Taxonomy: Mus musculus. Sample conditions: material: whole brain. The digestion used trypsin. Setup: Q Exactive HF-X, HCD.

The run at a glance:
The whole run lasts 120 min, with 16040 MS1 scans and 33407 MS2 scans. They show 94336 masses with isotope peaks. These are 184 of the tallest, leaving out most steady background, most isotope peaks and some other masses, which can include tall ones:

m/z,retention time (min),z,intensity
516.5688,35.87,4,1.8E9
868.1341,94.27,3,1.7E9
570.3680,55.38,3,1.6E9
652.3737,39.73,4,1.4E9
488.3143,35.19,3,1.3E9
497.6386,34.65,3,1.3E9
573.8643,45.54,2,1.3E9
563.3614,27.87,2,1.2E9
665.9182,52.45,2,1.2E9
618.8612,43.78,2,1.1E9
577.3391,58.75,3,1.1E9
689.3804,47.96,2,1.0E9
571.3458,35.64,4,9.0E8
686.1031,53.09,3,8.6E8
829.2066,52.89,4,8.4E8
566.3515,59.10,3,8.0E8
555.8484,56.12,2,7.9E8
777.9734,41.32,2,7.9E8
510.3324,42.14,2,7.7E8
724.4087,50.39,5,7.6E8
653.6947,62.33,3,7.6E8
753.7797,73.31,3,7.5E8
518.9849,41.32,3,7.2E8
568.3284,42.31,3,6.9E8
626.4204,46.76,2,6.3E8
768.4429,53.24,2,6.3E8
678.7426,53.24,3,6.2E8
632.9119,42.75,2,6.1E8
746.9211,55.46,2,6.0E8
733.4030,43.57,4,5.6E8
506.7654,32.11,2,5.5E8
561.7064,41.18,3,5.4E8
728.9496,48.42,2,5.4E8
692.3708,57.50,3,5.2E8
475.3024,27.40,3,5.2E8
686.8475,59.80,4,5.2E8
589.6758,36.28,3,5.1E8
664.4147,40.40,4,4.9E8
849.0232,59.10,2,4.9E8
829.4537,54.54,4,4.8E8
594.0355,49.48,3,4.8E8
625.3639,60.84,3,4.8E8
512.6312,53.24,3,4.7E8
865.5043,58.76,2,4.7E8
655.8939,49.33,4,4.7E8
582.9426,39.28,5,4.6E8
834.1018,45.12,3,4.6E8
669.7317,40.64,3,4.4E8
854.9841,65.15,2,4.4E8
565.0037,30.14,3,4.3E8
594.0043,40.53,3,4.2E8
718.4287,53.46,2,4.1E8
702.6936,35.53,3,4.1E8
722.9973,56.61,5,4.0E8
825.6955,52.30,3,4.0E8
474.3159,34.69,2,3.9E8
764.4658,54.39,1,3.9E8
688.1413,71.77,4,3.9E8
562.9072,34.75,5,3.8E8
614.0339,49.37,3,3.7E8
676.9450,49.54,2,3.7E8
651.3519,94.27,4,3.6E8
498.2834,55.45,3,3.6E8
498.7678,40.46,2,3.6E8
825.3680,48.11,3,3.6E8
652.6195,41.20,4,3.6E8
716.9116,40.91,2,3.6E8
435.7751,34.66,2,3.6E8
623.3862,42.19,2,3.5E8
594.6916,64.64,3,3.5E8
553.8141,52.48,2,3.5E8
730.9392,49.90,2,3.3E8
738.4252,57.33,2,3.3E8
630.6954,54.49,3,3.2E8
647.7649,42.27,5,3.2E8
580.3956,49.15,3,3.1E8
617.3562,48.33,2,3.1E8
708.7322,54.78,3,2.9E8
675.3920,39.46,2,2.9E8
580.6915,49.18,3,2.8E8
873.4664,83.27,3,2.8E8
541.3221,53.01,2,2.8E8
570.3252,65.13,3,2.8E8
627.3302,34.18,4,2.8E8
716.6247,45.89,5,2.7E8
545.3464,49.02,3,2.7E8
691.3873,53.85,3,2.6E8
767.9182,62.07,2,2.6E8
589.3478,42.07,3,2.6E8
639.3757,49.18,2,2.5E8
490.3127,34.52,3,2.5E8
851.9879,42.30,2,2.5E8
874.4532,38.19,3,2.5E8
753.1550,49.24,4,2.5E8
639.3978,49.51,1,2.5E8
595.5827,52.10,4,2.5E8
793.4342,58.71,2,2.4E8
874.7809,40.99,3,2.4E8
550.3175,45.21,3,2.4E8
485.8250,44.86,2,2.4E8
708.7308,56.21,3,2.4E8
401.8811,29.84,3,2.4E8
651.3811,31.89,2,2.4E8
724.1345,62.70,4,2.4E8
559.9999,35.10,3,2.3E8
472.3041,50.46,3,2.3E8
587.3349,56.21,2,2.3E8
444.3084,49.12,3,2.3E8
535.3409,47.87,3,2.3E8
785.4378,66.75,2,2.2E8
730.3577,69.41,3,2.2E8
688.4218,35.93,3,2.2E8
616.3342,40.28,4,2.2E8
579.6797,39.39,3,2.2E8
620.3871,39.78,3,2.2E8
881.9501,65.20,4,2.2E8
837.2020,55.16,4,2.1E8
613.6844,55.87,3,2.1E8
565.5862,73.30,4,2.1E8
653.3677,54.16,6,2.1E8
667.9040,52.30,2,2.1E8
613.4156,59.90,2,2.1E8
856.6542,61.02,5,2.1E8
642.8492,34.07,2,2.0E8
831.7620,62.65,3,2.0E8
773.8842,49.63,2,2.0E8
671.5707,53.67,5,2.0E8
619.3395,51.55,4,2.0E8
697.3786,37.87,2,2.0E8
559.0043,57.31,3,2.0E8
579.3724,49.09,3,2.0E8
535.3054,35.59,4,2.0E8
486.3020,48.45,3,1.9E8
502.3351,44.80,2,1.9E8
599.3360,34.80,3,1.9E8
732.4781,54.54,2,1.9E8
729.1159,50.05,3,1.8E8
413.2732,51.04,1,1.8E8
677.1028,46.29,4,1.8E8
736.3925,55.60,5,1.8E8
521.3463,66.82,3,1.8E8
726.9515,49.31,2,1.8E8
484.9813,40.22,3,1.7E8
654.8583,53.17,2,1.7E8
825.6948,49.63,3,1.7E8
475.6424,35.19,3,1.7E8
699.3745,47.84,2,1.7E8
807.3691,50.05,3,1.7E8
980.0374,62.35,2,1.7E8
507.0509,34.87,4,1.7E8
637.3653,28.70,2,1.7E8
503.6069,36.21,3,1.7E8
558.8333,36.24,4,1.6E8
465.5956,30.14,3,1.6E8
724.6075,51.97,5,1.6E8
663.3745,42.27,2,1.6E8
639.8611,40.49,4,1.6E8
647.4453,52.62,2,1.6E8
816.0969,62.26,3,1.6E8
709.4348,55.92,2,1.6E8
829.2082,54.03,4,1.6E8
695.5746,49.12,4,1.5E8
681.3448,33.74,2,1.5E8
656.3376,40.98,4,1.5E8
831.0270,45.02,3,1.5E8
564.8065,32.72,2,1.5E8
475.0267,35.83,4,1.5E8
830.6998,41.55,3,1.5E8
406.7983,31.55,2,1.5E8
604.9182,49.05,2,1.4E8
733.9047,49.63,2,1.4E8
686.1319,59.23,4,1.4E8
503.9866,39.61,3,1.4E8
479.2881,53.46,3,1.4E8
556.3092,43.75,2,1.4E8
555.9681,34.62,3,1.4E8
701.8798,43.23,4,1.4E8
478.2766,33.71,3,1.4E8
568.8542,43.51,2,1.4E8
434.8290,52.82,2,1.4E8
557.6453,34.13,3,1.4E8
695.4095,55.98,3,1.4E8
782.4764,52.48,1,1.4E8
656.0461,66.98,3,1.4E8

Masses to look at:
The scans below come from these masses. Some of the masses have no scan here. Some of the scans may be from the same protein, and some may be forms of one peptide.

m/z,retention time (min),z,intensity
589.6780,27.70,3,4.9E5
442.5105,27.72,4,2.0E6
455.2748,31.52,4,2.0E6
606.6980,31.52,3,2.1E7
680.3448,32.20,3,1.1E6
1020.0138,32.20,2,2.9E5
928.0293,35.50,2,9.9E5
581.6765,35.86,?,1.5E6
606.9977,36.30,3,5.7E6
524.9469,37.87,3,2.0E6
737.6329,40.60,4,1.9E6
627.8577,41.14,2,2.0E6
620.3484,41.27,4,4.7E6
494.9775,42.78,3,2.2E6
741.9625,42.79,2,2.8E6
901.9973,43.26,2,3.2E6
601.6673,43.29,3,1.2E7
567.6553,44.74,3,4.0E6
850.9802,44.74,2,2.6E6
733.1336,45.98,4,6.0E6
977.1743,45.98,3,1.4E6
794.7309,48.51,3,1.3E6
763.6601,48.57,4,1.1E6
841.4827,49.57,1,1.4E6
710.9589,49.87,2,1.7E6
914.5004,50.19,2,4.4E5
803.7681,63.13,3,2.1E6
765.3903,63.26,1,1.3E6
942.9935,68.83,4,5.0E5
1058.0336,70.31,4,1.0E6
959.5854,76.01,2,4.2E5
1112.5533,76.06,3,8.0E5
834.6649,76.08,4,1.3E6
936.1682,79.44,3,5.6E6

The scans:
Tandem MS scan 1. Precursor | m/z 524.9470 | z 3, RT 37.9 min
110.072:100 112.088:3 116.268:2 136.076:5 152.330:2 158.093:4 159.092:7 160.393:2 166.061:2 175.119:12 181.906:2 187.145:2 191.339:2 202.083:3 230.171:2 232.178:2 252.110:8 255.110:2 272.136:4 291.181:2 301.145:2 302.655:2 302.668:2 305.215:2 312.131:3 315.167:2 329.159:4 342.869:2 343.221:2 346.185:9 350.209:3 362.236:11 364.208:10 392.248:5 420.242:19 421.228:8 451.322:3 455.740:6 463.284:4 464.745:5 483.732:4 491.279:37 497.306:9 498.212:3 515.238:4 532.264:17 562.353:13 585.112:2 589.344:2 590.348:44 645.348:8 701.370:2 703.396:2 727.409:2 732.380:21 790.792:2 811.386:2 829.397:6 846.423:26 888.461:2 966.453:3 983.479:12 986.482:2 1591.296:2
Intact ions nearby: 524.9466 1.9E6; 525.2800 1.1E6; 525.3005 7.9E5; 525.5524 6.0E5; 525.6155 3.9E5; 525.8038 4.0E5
Suggested sequence: (tmtpro)-DAVHNSLWGNR [0.99]
From: Leucine-rich repeat-containing protein 7 (Lrrc7, Q80TE7)
Ions assigned:
mz,ion
110.072,imm. H
590.348,b3
491.279,b2
846.423,y7
732.380,y6
420.242,b1
532.264,y4
562.353,a3
175.119,y1
983.479,y8
364.208,b4^2+
346.185,y3
645.348,y5
421.228,b5^2+
252.110,int. HN
159.092,imm. W
829.397,y7-NH3
455.740,b6-H2O^2+
392.248,a1
464.745,b6^2+
515.238,y4-NH3
463.284,a2
329.159,y3-NH3
483.732,y8-NH3^2+
158.093,y1-NH3
272.136,y2-NH3
966.453,y8-NH3
202.083,int. NS
112.088,imm. R-NH3
315.167,int. NSL
305.215,tag ion
727.409,b4

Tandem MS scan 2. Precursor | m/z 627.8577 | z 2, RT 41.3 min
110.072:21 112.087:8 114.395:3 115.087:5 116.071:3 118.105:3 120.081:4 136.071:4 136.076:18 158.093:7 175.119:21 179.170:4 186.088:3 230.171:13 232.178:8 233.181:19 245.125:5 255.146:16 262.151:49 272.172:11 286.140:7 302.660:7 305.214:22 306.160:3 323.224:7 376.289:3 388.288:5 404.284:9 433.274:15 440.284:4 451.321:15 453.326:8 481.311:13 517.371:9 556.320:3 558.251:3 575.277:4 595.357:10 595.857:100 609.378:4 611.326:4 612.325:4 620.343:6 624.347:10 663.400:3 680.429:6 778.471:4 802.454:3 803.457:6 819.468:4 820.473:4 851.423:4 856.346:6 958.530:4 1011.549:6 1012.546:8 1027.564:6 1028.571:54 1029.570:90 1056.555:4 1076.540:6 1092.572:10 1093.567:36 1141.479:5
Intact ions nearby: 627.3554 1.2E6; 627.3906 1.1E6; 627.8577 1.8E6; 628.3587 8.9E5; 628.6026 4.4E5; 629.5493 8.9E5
Suggested sequence: (tmtpro)-VIYPTDSR [0.98]
From: Choline transporter-like protein 2 (Slc44a2, Q8BY89)
Ions assigned:
mz,ion
262.151,y2
305.214,tag ion
175.119,y1
136.076,imm. Y
517.371,b2
404.284,b1
112.087,imm. R-NH3
158.093,y1-NH3
680.429,b3
245.125,y2-NH3
575.277,y5
851.423,y7
558.251,y5-NH3
376.289,a1

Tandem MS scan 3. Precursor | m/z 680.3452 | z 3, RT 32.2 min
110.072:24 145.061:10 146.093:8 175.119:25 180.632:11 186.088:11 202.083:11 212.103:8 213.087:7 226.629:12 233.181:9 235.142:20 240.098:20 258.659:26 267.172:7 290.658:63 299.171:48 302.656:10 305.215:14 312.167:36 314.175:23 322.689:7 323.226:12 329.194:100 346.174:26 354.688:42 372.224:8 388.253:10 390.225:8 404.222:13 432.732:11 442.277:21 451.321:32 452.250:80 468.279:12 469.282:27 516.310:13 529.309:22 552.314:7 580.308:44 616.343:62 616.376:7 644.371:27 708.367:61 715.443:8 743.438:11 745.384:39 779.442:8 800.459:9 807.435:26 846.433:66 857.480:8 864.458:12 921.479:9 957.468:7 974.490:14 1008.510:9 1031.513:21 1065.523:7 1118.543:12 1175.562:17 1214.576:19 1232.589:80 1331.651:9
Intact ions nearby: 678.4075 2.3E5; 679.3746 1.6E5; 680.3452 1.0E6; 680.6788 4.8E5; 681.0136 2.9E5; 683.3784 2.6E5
Suggested sequence: (tmtpro)-M(ox)QQVGGSGQTESSLPGR [0.99]
From: C-Jun-amino-terminal kinase-interacting protein 3 (Mapk8ip3, Q9ESN9)
Ions assigned:
mz,ion
329.194,y3
452.250,b1
1232.589,y13
846.433,y8
616.343,y6
708.367,b3
580.308,b2
745.384,y7
312.167,y3-NH3
644.371,b3-CH4SO
807.435,b4
175.119,y1
529.309,y5
1031.513,y10
442.277,y4
1214.576,y13-H2O
1175.562,y12
974.490,y9
305.215,tag ion
516.310,b2-CH4SO
864.458,b5
1118.543,y11
186.088,int. GQ
743.438,b4-CH4SO
202.083,int. GGS
145.061,int. GS
1331.651,y14
921.479,b6
800.459,b5-CH4SO
1008.510,b7
779.442,a4
857.480,b6-CH4SO
552.314,a2
957.468,y9-NH3
1065.523,b8

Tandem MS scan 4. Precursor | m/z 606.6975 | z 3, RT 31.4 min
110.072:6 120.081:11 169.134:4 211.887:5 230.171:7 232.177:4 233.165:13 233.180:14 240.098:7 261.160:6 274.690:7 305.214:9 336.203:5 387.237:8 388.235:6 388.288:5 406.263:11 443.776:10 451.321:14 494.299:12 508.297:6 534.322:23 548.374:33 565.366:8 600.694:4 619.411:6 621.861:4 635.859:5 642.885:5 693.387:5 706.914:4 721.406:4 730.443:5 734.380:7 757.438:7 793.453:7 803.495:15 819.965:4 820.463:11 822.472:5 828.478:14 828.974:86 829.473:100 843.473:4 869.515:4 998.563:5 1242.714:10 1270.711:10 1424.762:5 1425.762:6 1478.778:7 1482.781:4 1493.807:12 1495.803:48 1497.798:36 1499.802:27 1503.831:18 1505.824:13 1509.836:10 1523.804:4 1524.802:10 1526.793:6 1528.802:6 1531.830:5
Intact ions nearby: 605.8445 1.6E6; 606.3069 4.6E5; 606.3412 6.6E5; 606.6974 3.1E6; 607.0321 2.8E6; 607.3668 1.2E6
Suggested sequence: (tmtpro)-TQPVREPSAPK(tmtpro) [0.99]
From: Neural cell adhesion molecule 1 (Ncam1, P13595)
Ions assigned:
mz,ion
548.374,y2
534.322,b2
803.495,y5
451.321,y1
406.263,b1
443.776,b5^2+
1270.711,b9
1242.714,a9
305.214,tag ion
274.690,y2^2+
508.297,b6^2+
619.411,y3
642.885,y9^2+
635.859,b9^2+
730.443,b4
998.563,b6-NH3
706.914,y10^2+
600.694,p-H2O^3+
869.515,b5-NH3

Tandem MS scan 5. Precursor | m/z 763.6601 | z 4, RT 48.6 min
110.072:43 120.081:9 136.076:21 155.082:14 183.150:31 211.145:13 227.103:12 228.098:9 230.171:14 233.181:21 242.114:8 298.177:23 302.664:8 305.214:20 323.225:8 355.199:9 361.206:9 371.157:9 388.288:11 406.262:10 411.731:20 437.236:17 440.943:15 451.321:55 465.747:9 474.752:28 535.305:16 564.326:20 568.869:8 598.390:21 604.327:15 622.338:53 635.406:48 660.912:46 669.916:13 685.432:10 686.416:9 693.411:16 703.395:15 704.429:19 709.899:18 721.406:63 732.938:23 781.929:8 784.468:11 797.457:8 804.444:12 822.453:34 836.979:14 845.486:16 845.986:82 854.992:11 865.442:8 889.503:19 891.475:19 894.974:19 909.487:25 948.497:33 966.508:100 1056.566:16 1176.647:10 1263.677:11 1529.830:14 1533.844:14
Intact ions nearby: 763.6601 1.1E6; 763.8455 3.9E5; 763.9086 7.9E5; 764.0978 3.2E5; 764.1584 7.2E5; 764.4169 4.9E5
Suggested sequence: (tmtpro)-TESVTSGPLSPEGSPSK(tmtpro)S(ph)PSK(tmtpro) [0.98]
From: Beta-adducin (Add2, Q9QYB8)
Ions assigned:
mz,ion
966.508,b7
845.986,y11-H3PO4^2+
721.406,b4
451.321,y1
622.338,b3
635.406,y3
660.912,y7-H3PO4^2+
822.453,b5
948.497,b7-H2O
183.150,int. PL-CO
909.487,b6
732.938,y9-H3PO4^2+
298.177,int. PLS
305.214,tag ion
889.503,y12-H3PO4^2+
704.429,y4-H3PO4
894.974,y11^2+
891.475,b6-H2O
709.899,y7^2+
693.411,a4
535.305,b2
604.327,b3-H2O
703.395,b4-H2O
155.082,int. GP
211.145,int. PL
804.444,b5-H2O
227.103,int. PE
1263.677,b10
1176.647,b9
406.262,b1
371.157,int. SPEG
355.199,int. SGPL
568.869,y5-H3PO4^2+
242.114,int. SGP
797.457,y10-H3PO4^2+
781.929,y9^2+

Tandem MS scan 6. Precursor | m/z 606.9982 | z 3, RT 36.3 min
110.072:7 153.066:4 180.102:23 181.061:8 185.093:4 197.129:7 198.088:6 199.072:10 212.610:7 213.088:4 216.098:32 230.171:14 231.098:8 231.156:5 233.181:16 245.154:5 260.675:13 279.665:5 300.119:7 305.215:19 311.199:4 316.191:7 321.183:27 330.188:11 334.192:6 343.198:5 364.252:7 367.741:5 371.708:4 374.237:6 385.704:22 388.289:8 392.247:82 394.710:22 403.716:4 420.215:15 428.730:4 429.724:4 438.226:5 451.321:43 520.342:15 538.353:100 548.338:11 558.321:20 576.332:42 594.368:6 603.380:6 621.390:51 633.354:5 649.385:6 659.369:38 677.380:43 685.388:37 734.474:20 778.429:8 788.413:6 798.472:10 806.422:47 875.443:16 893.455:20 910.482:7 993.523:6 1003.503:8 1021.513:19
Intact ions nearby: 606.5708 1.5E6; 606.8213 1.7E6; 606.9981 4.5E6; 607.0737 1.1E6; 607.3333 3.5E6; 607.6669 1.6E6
Suggested sequence: (tmtpro)-SPSTESQLM(ox)SK(tmtpro) [0.99]
From: Beta-adducin (Add2, Q9QYB8)
Ions assigned:
mz,ion
538.353,y2
392.247,b1
621.390,y3-CH4SO
806.422,b5
451.321,y1
677.380,b4
576.332,b3
659.369,b4-H2O
685.388,y3
216.098,int. SQ
893.455,b6
734.474,y4-CH4SO
558.321,b3-H2O
305.215,tag ion
1021.513,b7
875.443,b6-H2O
520.342,y2-H2O
260.675,y2-H2O^2+
548.338,a3
798.472,y4
231.098,int. TE
778.429,a5
1003.503,b7-H2O
364.252,a1
334.192,y3-H2O^2+
649.385,a4
198.088,int. SQ-H2O
788.413,b5-H2O
993.523,a7
343.198,y3^2+
311.199,y3-CH4SO^2+
185.093,int. PS
213.088,int. TE-H2O

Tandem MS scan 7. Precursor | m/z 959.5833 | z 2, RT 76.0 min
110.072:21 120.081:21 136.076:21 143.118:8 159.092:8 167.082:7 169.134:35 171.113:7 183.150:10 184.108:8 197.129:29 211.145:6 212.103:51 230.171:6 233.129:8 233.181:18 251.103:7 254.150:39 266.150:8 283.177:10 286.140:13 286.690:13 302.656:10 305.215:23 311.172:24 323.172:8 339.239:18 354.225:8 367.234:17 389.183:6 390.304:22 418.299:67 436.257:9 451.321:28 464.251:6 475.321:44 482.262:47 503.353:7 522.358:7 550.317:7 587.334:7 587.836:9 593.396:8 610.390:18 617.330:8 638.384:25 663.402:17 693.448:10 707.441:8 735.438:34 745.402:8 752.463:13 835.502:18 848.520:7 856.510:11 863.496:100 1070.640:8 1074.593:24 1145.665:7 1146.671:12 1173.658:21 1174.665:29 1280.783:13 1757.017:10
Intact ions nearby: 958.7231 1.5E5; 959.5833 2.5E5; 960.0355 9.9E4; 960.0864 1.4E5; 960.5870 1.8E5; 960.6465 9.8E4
Suggested sequence: (tmtpro)-IGYPITLYLEK(tmtpro) [0.99]
From: Heat shock protein HSP 90-beta (Hsp90ab1, P11499)
Ions assigned:
mz,ion
418.299,b1
475.321,b2
735.438,b4
451.321,y1
638.384,b3
305.215,tag ion
390.304,a1
136.076,imm. Y
610.390,a3
1280.783,y8
856.510,y4
693.448,y3
707.441,a4
1070.640,y6
848.520,b5

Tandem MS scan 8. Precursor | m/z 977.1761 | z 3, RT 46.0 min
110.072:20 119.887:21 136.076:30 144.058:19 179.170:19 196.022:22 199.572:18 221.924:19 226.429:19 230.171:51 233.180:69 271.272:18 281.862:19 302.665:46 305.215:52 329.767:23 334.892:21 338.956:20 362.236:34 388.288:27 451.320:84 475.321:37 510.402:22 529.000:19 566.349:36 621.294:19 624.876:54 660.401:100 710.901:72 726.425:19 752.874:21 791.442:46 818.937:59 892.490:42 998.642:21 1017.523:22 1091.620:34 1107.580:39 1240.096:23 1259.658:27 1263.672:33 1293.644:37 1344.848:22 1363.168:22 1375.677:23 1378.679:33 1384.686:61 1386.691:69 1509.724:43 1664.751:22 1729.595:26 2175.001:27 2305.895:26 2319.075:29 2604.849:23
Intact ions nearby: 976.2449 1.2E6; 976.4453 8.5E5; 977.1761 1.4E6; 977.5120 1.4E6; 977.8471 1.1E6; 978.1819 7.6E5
Suggested sequence: (tmtpro)-GLGQMTTNADTDGDSYK(tmtpro)DK(tmtpro) [0.99]
From: Beta-adducin (Add2, Q9QYB8)
Ions assigned:
mz,ion
660.401,b4
451.320,y1
710.901,y7^2+
818.937,y9^2+
624.876,y5^2+
305.215,tag ion
791.442,b5
1509.724,b12
892.490,b6
1107.580,b8
1293.644,b10
475.321,b2
566.349,y2
362.236,b1
136.076,imm. Y
1240.096,b18^2+
1664.751,b14-NH3
998.642,y3

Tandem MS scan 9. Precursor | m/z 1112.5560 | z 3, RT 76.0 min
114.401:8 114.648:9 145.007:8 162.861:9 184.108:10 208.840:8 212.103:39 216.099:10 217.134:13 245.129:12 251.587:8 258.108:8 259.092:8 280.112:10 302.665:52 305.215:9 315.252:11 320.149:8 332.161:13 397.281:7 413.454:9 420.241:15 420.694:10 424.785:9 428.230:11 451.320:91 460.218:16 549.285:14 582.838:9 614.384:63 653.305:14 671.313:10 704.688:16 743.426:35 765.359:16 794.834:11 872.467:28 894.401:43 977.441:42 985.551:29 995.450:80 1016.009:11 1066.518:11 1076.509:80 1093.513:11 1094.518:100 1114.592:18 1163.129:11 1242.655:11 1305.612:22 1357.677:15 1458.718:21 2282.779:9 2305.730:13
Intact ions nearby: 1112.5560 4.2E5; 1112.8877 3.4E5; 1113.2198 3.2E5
Suggested sequence: (tmtpro)-DESEETVPNPFSQLTDQELEEYK(tmtpro) [0.99]
From: Beta-adducin (Add2, Q9QYB8)
Ions assigned:
mz,ion
1094.518,b7
451.320,y1
995.450,b6
1076.509,b7-H2O
614.384,y2
894.401,b5
977.441,b6-H2O
212.103,int. PN
743.426,y3
985.551,y5
872.467,y4
1305.612,b9
1458.718,y9
1114.592,y6
765.359,b4
460.218,int. PFSQ
420.241,b1
1357.677,y8
549.285,b2
217.134,int. PF-CO
332.161,int. PFS
245.129,int. PF
1066.518,a7
1242.655,y7
1016.009,y14^2+
671.313,int. PNPFSQ
184.108,int. PN-CO
216.099,int. SQ
305.215,tag ion
259.092,int. EE
258.108,int. QE

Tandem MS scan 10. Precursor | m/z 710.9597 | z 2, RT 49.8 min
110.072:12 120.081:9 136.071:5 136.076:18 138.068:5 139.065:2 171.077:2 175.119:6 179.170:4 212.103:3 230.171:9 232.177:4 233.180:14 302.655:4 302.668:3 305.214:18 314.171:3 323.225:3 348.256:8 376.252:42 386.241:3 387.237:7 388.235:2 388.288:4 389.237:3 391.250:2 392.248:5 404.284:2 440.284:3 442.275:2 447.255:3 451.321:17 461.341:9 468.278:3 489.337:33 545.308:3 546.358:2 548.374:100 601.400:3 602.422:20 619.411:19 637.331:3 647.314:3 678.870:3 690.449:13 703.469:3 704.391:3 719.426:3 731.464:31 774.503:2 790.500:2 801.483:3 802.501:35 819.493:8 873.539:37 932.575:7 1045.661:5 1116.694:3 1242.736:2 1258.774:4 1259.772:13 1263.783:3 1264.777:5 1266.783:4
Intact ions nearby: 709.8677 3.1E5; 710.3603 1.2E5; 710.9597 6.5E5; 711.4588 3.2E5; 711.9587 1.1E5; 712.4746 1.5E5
Suggested sequence: (tmtpro)-LELAAAPK(tmtpro) [0.45]
From: Titin (Ttn, A2ASS6), if the peptide is right
Ions assigned:
mz,ion
548.374,y2
873.539,b6
802.501,b5
731.464,b4
619.411,y3
305.214,tag ion
451.321,y1
690.449,y4
703.469,a4
314.171,int. ELA
601.400,y3-H2O
774.503,a5

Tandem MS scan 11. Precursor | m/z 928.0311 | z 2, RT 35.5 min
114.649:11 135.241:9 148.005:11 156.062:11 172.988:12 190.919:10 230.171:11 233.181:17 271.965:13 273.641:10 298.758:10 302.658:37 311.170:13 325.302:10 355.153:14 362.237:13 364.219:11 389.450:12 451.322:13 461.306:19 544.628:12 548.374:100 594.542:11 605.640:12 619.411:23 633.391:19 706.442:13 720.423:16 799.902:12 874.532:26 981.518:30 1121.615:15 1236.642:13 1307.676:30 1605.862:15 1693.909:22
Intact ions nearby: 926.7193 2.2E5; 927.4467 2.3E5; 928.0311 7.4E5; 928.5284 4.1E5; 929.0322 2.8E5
Suggested sequence: (tmtpro)-GVTASSSSPASAPK(tmtpro) [0.99]
From: Neural cell adhesion molecule 1 (Ncam1, P13595)
Ions assigned:
mz,ion
548.374,y2
1307.676,b12
981.518,b8
874.532,y6
619.411,y3
633.391,b4
461.306,b2
720.423,b5
451.322,y1
706.442,y4
1236.642,b11
362.237,b1

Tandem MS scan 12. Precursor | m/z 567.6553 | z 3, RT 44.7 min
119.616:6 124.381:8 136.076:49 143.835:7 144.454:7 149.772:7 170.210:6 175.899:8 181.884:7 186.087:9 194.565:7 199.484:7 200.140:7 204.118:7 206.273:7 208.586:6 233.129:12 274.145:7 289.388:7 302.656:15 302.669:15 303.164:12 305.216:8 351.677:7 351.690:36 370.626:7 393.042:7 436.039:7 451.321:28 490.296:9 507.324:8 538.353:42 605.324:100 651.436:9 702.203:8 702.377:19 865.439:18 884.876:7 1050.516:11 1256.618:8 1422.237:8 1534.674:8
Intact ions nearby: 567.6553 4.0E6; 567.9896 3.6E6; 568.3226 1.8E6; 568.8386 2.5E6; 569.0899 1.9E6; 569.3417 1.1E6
Suggested sequence: (tmtpro)-ANDPYANLSK(tmtpro) [0.99]
From: ATP-binding cassette sub-family F member 1 (Abcf1, Q6P542)
Ions assigned:
mz,ion
605.324,b3
136.076,imm. Y
538.353,y2
451.321,y1
702.377,b4
865.439,b5
1050.516,b7
490.296,b2
186.087,int. AN
651.436,y3
305.216,tag ion

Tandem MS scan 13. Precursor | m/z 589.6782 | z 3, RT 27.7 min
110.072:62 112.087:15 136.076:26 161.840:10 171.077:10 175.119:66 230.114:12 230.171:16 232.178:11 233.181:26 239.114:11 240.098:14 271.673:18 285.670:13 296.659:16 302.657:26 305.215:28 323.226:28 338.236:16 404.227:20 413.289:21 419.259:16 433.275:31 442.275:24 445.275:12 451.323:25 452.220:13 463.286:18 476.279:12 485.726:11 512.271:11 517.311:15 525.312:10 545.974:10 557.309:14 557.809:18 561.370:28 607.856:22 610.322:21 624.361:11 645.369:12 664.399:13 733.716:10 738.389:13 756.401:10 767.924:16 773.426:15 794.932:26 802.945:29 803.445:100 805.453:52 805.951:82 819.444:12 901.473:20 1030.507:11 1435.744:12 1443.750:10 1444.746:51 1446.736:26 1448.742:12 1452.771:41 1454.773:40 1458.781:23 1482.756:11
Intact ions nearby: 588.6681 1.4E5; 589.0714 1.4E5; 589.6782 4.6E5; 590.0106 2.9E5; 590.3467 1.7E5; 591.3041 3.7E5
Suggested sequence: (tmtpro)-K(tmtpro)EYNALHQR [0.99]
From: C-Jun-amino-terminal kinase-interacting protein 3 (Mapk8ip3, Q9ESN9) (or a close relative)
Ions assigned:
mz,ion
175.119,y1
110.072,imm. H
305.215,tag ion
136.076,imm. Y
607.856,b5^2+
901.473,y7
112.087,imm. R-NH3
664.399,b6^2+
624.361,y5
1030.507,y8

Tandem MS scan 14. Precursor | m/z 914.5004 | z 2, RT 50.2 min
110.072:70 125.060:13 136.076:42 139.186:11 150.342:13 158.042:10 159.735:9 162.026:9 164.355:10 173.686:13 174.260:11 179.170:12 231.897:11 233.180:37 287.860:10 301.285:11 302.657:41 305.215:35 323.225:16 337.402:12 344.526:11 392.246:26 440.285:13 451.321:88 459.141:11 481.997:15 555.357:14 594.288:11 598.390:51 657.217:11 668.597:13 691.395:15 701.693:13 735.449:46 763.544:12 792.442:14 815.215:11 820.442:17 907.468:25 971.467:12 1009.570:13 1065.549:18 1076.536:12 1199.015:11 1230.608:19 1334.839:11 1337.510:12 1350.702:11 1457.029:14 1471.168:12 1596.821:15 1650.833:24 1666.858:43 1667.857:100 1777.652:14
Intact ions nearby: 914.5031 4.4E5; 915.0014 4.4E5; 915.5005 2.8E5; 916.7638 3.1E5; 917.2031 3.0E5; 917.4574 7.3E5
Suggested sequence: (tmtpro)-SLGEESWHFK(tmtpro) [0.99]
From: Neural cell adhesion molecule 1 (Ncam1, P13595)
Ions assigned:
mz,ion
451.321,y1
110.072,imm. H
598.390,y2
735.449,y3
305.215,tag ion
392.246,b1
907.468,b6
1230.608,b8
820.442,b5
691.395,b4
792.442,a5

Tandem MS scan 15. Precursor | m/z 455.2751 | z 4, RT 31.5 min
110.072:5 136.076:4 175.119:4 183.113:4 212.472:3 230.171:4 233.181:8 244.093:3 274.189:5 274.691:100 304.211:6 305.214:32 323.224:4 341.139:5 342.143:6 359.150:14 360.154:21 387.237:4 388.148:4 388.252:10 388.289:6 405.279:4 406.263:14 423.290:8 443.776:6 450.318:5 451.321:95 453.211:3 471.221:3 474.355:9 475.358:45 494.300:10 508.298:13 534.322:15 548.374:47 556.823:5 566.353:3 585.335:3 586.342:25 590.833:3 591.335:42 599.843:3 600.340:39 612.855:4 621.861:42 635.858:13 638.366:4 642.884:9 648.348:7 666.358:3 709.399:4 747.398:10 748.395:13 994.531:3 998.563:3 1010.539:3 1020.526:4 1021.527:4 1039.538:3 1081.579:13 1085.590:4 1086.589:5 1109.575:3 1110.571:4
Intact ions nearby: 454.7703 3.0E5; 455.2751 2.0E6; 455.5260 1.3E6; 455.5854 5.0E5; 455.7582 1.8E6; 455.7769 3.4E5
The same neutral mass as scan 4, in a different charge state and at about the same time. The peaks in common include scan 4's b2, b5^2+, b6^2+, b9^2+, y1, y2, y2^2+ and y9^2+.
Suggested sequence: (tmtpro)-TQPVREPSAPK(tmtpro) [0.99]
From: Neural cell adhesion molecule 1 (Ncam1, P13595)
Ions assigned:
mz,ion
274.691,y2^2+
451.321,y1
548.374,y2
591.335,b8-H2O^2+
600.340,b8^2+
305.214,tag ion
534.322,b2
406.263,b1
508.298,b6^2+
635.858,b9^2+
642.884,y9^2+
443.776,b5^2+
556.823,b7^2+
998.563,b6-NH3
666.358,int. PVREPS

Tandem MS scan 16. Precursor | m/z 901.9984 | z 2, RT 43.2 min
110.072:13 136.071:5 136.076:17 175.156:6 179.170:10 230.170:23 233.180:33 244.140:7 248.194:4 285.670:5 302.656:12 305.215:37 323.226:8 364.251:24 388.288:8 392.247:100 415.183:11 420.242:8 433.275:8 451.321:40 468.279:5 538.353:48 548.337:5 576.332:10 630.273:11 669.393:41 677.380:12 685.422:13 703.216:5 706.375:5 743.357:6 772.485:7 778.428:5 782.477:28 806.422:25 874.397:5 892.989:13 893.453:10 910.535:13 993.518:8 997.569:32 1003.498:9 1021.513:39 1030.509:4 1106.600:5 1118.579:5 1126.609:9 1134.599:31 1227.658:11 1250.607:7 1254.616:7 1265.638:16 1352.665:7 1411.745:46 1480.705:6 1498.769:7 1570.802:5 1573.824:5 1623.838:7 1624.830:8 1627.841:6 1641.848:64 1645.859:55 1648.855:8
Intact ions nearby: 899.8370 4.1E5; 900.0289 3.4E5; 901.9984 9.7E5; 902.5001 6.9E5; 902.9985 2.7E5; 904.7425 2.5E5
Compared with scan 6, the neutral mass is about 15.99 Da lighter. Shared peaks include that scan's b1, b3, b4, b5, b6, b7, y1 and y2. Moved by the same mass: scan 6's y3 to 669.393, y4 to 782.477.
Suggested sequence: (tmtpro)-SPSTESQLMSK(tmtpro) [0.99]
From: Beta-adducin (Add2, Q9QYB8)
Ions assigned:
mz,ion
392.247,b1
538.353,y2
1411.745,y10
669.393,y3
451.321,y1
1021.513,b7
305.215,tag ion
997.569,y6
1134.599,b8
782.477,y4
806.422,b5
364.251,a1
1265.638,b9
910.535,y5
892.989,p-H2O^2+
677.380,b4
1227.658,y8
415.183,int. PSTE
630.273,int. PSTESQ
893.453,b6
576.332,b3
1126.609,y7
1003.498,b7-H2O
993.518,a7
1352.665,b10
1106.600,a8
706.375,y10^2+
548.337,a3
778.428,a5

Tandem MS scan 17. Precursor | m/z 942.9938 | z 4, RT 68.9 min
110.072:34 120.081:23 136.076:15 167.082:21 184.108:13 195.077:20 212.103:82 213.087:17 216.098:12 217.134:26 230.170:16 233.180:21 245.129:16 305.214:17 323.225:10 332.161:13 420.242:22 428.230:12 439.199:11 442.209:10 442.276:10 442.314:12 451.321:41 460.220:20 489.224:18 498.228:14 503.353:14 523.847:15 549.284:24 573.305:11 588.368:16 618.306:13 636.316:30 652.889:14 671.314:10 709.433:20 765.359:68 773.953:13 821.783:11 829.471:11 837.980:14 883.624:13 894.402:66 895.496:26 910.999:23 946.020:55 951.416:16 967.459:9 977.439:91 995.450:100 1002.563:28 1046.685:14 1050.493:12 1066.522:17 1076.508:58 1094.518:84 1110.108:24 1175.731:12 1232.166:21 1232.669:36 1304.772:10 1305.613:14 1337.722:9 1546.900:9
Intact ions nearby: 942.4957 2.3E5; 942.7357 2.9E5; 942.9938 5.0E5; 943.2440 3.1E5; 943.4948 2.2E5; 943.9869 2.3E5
Suggested sequence: (tmtpro)-DESEETVPNPFSQLTDQELEEYK(tmtpro)K(tmtpro) with an M+1 precursor [0.99]
From: Beta-adducin (Add2, Q9QYB8)
Ions assigned:
mz,ion
995.450,b6
977.439,b6-H2O
1094.518,b7
212.103,int. PN
765.359,b4
894.402,b5
1076.508,b7-H2O
946.020,y10^2+
451.321,y1
1232.669,y15^2+ isotope
636.316,b3
1002.563,y11^2+
895.496,y9^2+
217.134,int. PF-CO
549.284,b2
1110.108,y13^2+
120.081,imm. F
420.242,b1
1232.166,y15^2+
709.433,y6^2+
460.220,int. PFSQ
1066.522,a7
305.214,tag ion
245.129,int. PF
588.368,y4^2+
136.076,imm. Y
523.847,y3^2+
1046.685,y3
837.980,y8^2+
652.889,y5^2+
1305.613,b9
883.624,y2
618.306,b3-H2O
773.953,y7^2+
332.161,int. PFS
184.108,int. PN-CO
442.314,y2^2+
1175.731,y4
216.098,int. SQ
829.471,y8-NH3^2+
573.305,int. PFSQL
821.783,y15^3+
1304.772,y5
671.314,int. PNPFSQ
1337.722,y17^2+
1546.900,y7
967.459,a6

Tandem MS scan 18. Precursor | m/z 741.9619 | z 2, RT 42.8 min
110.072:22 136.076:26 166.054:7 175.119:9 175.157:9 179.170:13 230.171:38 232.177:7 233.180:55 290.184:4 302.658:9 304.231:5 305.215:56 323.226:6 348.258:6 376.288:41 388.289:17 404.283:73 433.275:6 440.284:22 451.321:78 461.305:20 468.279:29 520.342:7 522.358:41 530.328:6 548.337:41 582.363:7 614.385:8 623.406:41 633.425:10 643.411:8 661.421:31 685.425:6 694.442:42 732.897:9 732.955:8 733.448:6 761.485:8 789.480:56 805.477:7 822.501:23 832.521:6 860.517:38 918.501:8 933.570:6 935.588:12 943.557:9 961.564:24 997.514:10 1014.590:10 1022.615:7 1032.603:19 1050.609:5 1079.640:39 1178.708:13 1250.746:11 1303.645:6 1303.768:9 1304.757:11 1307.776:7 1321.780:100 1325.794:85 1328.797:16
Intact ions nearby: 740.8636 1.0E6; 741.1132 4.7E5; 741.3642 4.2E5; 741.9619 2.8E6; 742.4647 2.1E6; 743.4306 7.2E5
Suggested sequence: (tmtpro)-VGSLQATAK(tmtpro) [0.99]
From: Leucine-rich repeat-containing protein 7 (Lrrc7, Q80TE7)
Ions assigned:
mz,ion
451.321,y1
404.283,b1
305.215,tag ion
789.480,b5
694.442,y4
623.406,y3
548.337,b3
522.358,y2
376.288,a1
1079.640,y8
860.517,b6
661.421,b4
961.564,b7
822.501,y5
461.305,b2
1032.603,b8
935.588,y6
1014.590,b8-H2O
633.425,a4
943.557,b7-H2O
643.411,b4-H2O
732.955,p-H2O^2+
761.485,a5
1022.615,y7
520.342,a3
805.477,y5-NH3
530.328,b3-H2O
933.570,a7
832.521,a6
733.448,p-NH3^2+

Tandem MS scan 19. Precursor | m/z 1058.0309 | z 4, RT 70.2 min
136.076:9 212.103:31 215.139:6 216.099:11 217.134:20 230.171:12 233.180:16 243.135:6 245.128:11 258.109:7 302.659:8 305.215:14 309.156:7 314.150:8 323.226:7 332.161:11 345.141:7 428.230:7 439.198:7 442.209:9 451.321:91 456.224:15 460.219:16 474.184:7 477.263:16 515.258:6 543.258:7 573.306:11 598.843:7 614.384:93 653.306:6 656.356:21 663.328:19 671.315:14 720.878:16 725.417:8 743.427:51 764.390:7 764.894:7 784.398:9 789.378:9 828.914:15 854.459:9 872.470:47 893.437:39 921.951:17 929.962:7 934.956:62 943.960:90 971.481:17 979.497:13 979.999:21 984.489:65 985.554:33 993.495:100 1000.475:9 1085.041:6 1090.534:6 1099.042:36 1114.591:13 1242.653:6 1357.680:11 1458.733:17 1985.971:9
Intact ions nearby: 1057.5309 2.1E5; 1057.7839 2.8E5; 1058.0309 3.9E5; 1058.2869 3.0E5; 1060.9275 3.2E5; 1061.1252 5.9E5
Suggested sequence: (tmtpro)-GDADTK(tmtpro)DESEETVPNPFSQLTDQELEEYK(tmtpro) with an M+2 precursor [0.80]; alternatively (tmtpro)-GDADTK(tmtpro)DESEETVPNPFSQ(deam)LTDQELEEYK(tmtpro) with an M+1 precursor [0.15]
Deamidation and a 13C precursor both add about 1 Da.
From: Beta-adducin (Add2, Q9QYB8)
Ions assigned, assuming the first:
mz,ion
993.495,b13^2+
614.384,y2
451.321,y1
943.960,b12^2+
984.489,b13-H2O^2+
934.956,b12-H2O^2+
743.427,y3
872.470,y4
893.437,b11^2+
1099.042,b15^2+
985.554,y5
212.103,int. PN
656.356,b7^2+
217.134,int. PF-CO
663.328,b4
1458.733,y9
477.263,b2
460.219,int. PFSQ
720.878,b8^2+
456.224,int. PNPF
828.914,b10^2+
305.215,tag ion
671.315,int. PNPFSQ
1114.591,y6
573.306,int. PFSQL
245.128,int. PF
216.099,int. SQ
1357.680,y8
332.161,int. PFS
1985.971,b13
854.459,y4-H2O
136.076,imm. Y
725.417,y3-H2O
314.150,int. PFS-H2O
598.843,b6^2+
309.156,int. PNP
474.184,int. TDQE
543.258,int. PNPFS
764.894,b9^2+ isotope
258.109,int. QE
764.390,b9^2+
345.141,int. TDQ
243.135,int. EL
1242.653,y7
1090.534,b15-NH3^2+
215.139,int. LT

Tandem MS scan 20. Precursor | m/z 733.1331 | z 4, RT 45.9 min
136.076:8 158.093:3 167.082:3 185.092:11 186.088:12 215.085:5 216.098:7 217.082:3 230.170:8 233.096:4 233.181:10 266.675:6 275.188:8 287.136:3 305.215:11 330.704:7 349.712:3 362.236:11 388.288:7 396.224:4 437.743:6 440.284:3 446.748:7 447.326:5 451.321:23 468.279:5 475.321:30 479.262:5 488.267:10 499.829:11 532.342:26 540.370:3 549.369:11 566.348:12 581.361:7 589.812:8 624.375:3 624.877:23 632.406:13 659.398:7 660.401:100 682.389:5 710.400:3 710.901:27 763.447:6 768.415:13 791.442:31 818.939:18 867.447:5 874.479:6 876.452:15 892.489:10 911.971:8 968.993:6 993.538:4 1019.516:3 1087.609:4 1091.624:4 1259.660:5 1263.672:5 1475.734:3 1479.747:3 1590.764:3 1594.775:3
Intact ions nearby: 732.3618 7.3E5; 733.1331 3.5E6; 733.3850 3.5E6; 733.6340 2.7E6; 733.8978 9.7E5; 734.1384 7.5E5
Same neutral mass as scan 8, in a different charge state and at about the same time. Shared peaks include that scan's b4, b5, b6, y1, y2, y5^2+, y7^2+ and y9^2+.
Suggested sequence: (tmtpro)-GLGQMTTNADTDGDSYK(tmtpro)DK(tmtpro) [0.99]
From: Beta-adducin (Add2, Q9QYB8)
Ions assigned:
mz,ion
660.401,b4
791.442,b5
475.321,b2
710.901,y7^2+
532.342,b3
624.877,y5^2+
451.321,y1
818.939,y9^2+
876.452,y10^2+
632.406,a4
768.415,y8^2+
186.088,int. GQ
566.348,y2
362.236,b1
499.829,y3^2+
305.215,tag ion
892.489,b6
911.971,y11^2+
136.076,imm. Y
581.361,y4^2+
216.098,int. TN
968.993,y12^2+
763.447,a5
874.479,b6-H2O
447.326,a2
682.389,y6^2+
215.085,int. MT-H2O
867.447,y10-H2O^2+
233.096,int. MT
993.538,b7
217.082,int. DT
158.093,int. GQ-CO
1019.516,y13^2+
287.136,int. TNA

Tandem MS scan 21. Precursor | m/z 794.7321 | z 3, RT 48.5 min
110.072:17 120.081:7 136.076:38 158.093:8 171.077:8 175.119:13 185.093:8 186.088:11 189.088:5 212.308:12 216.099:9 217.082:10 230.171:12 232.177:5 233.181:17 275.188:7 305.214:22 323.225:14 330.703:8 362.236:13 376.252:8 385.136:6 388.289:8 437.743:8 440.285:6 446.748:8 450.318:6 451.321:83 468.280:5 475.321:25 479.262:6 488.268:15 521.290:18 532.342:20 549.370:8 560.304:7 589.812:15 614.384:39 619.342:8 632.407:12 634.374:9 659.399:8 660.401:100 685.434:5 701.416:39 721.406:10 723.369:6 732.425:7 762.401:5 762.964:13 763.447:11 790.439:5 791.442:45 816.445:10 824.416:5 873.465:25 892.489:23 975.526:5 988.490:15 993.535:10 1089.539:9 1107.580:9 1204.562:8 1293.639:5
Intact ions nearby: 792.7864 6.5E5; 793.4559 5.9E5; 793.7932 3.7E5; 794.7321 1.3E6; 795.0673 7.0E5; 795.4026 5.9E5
Relative to scan 20, the neutral mass is about 547.33 Da lighter. Recurring here: that scan's b1, b2, b3, b4, b5, b6, b7 and y1.
Suggested sequence: (tmtpro)-GLGQMTTNADTDGDSYK(tmtpro) [0.99]
From: Beta-adducin (Add2, Q9QYB8)
Ions assigned:
mz,ion
660.401,b4
451.321,y1
791.442,b5
614.384,y2
701.416,y3
136.076,imm. Y
873.465,y5
475.321,b2
892.489,b6
305.214,tag ion
532.342,b3
988.490,y6
362.236,b1
632.407,a4
186.088,int. GQ
763.447,a5
816.445,y4
217.082,int. DT
993.535,b7
1107.580,b8
1089.539,y7
216.099,int. TN
1204.562,y8
158.093,int. GQ-CO
975.526,b7-H2O
1293.639,b10
189.088,int. DT-CO

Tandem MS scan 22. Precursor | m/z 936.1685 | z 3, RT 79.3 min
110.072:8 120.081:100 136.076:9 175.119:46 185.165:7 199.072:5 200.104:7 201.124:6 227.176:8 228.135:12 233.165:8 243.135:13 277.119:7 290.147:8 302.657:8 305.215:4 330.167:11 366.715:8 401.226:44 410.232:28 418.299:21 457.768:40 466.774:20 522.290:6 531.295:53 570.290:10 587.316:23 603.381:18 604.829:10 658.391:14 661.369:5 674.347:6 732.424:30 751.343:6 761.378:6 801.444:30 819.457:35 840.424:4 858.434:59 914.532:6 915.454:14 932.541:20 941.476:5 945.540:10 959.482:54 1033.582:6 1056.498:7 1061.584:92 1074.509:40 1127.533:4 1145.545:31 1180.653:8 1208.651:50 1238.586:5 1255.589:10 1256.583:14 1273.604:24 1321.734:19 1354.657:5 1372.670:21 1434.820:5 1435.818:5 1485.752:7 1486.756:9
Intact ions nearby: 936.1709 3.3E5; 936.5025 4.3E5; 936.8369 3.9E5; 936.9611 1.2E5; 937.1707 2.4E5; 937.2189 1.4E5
Suggested sequence: (tmtpro)-IGQESLEFILVQADTPSSPSIDR [0.99]
From: Neural cell adhesion molecule 1 (Ncam1, P13595)
Ions assigned:
mz,ion
120.081,imm. F
1061.584,b7
858.434,y8
959.482,y9
1208.651,b8
175.119,y1
1074.509,y10
819.457,b5
1145.545,y11
801.444,b5-H2O
732.424,b4
1273.604,y12
587.316,y5
1372.670,y13
418.299,b1
932.541,b6
1321.734,b9
603.381,b3
1256.583,y12-NH3
243.135,int. LE
228.135,int. VQ
330.167,int. ESL
1255.589,y12-H2O
570.290,y5-NH3
1486.756,y14 isotope
290.147,y2
1180.653,a8
227.176,int. IL
200.104,int. QA
1485.752,y14
277.119,int. EF
1056.498,y10-H2O
674.347,y6
1033.582,a7
761.378,y7
914.532,b6-H2O
201.124,int. SL
1435.818,b10 isotope
1354.657,y13-H2O
1434.820,b10
941.476,y9-H2O
840.424,y8-H2O
1127.533,y11-H2O
305.215,tag ion

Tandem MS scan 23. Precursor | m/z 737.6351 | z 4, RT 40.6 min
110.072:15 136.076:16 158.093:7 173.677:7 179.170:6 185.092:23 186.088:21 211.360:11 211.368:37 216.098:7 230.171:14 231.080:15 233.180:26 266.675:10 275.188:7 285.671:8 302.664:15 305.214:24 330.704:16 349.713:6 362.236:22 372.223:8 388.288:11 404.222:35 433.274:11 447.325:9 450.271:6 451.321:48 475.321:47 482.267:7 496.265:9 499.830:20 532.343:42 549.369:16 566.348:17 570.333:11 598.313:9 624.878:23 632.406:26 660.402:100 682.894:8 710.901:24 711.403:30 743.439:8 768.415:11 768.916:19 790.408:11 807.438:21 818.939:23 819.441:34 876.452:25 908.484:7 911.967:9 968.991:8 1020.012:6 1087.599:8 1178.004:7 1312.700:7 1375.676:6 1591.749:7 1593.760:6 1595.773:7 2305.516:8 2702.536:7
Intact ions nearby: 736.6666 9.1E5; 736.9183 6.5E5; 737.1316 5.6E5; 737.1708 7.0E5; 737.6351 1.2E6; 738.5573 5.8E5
Suggested sequence: (tmtpro)-GLGQM(ox)TTNADTDGDSYK(tmtpro)DK(tmtpro) with an M+2 precursor [0.95]
From: Beta-adducin (Add2, Q9QYB8)
Ions assigned:
mz,ion
660.402,b4
451.321,y1
475.321,b2
532.343,b3
819.441,y9^2+ isotope
711.403,int. YK(tmtpro)D
632.406,a4
876.452,y10^2+
305.214,tag ion
710.901,y7^2+
624.878,y5^2+
818.939,y9^2+
362.236,b1
186.088,int. GQ
807.438,b5
499.830,y3^2+
768.916,y8^2+ isotope
566.348,y2
136.076,imm. Y
768.415,y8^2+
790.408,b5-NH3
911.967,y11^2+
447.325,a2
968.991,y12^2+
743.439,b5-CH4SO
908.484,b6
158.093,int. GQ-CO
216.098,int. TN

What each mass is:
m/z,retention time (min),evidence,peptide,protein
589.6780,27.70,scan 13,(tmtpro)-K(tmtpro)EYNALHQR,Mapk8ip3 (or a close relative)
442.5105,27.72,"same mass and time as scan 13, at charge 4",(tmtpro)-K(tmtpro)EYNALHQR,Mapk8ip3 (or a close relative)
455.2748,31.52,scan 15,(tmtpro)-TQPVREPSAPK(tmtpro),Ncam1
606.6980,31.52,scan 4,(tmtpro)-TQPVREPSAPK(tmtpro),Ncam1
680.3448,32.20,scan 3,(tmtpro)-M(ox)QQVGGSGQTESSLPGR,Mapk8ip3
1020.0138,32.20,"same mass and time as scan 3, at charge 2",(tmtpro)-M(ox)QQVGGSGQTESSLPGR,Mapk8ip3
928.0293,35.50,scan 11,(tmtpro)-GVTASSSSPASAPK(tmtpro),Ncam1
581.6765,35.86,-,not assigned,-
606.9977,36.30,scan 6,(tmtpro)-SPSTESQLM(ox)SK(tmtpro),Add2
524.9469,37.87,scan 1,(tmtpro)-DAVHNSLWGNR,Lrrc7
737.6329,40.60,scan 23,(tmtpro)-GLGQM(ox)TTNADTDGDSYK(tmtpro)DK(tmtpro) with an M+2 precursor,Add2
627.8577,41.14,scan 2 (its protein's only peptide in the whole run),(tmtpro)-VIYPTDSR,Slc44a2 (rests on one peptide)
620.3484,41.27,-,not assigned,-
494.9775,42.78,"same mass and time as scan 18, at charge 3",(tmtpro)-VGSLQATAK(tmtpro),Lrrc7
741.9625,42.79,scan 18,(tmtpro)-VGSLQATAK(tmtpro),Lrrc7
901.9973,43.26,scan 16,(tmtpro)-SPSTESQLMSK(tmtpro),Add2
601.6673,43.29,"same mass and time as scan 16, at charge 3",(tmtpro)-SPSTESQLMSK(tmtpro),Add2
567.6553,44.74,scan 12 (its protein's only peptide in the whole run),(tmtpro)-ANDPYANLSK(tmtpro),Abcf1 (rests on one peptide)
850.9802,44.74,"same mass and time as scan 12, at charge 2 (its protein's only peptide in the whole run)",(tmtpro)-ANDPYANLSK(tmtpro),Abcf1 (rests on one peptide)
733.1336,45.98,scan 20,(tmtpro)-GLGQMTTNADTDGDSYK(tmtpro)DK(tmtpro),Add2
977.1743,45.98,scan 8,(tmtpro)-GLGQMTTNADTDGDSYK(tmtpro)DK(tmtpro),Add2
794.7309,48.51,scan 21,(tmtpro)-GLGQMTTNADTDGDSYK(tmtpro),Add2
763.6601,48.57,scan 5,(tmtpro)-TESVTSGPLSPEGSPSK(tmtpro)S(ph)PSK(tmtpro),Add2
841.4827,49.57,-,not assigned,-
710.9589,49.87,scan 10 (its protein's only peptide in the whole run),(tmtpro)-LELAAAPK(tmtpro) (only a guess),"Ttn, if the peptide is right (rests on one peptide)"
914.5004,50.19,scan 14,(tmtpro)-SLGEESWHFK(tmtpro),Ncam1
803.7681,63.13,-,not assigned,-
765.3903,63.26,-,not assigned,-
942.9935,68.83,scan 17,(tmtpro)-DESEETVPNPFSQLTDQELEEYK(tmtpro)K(tmtpro) with an M+1 precursor,Add2
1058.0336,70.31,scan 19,(tmtpro)-GDADTK(tmtpro)DESEETVPNPFSQLTDQELEEYK(tmtpro) with an M+2 precursor (uncertain),Add2
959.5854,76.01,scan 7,(tmtpro)-IGYPITLYLEK(tmtpro),Hsp90ab1
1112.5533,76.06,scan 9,(tmtpro)-DESEETVPNPFSQLTDQELEEYK(tmtpro),Add2
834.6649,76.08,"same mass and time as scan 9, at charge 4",(tmtpro)-DESEETVPNPFSQLTDQELEEYK(tmtpro),Add2
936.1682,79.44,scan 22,(tmtpro)-IGQESLEFILVQADTPSSPSIDR,Ncam1

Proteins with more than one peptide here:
- Scans 1 and 18: 2 peptides of Leucine-rich repeat-containing protein 7 (Lrrc7, Q80TE7). These scans cover residues 706-725 of its 1490 residues.
- Scans 3 and 13: 2 peptides of C-Jun-amino-terminal kinase-interacting protein 3 (Mapk8ip3, Q9ESN9). These scans cover residues 159-167 and 184-200 of its 1337 residues. 1 of the peptides could also come from a close relative.
- Scans 4, 11, 14, 15 and 22: 4 peptides of Neural cell adhesion molecule 1 (Ncam1, P13595). These scans cover residues 486-508, 540-549, 596-606 and 880-893 of its 1115 residues.
- Scans 5, 6, 8, 9, 16, 17, 19, 20, 21 and 23: 7 peptides of Beta-adducin (Add2, Q9QYB8). These scans cover residues 530-570 and 664-703 of its 725 residues.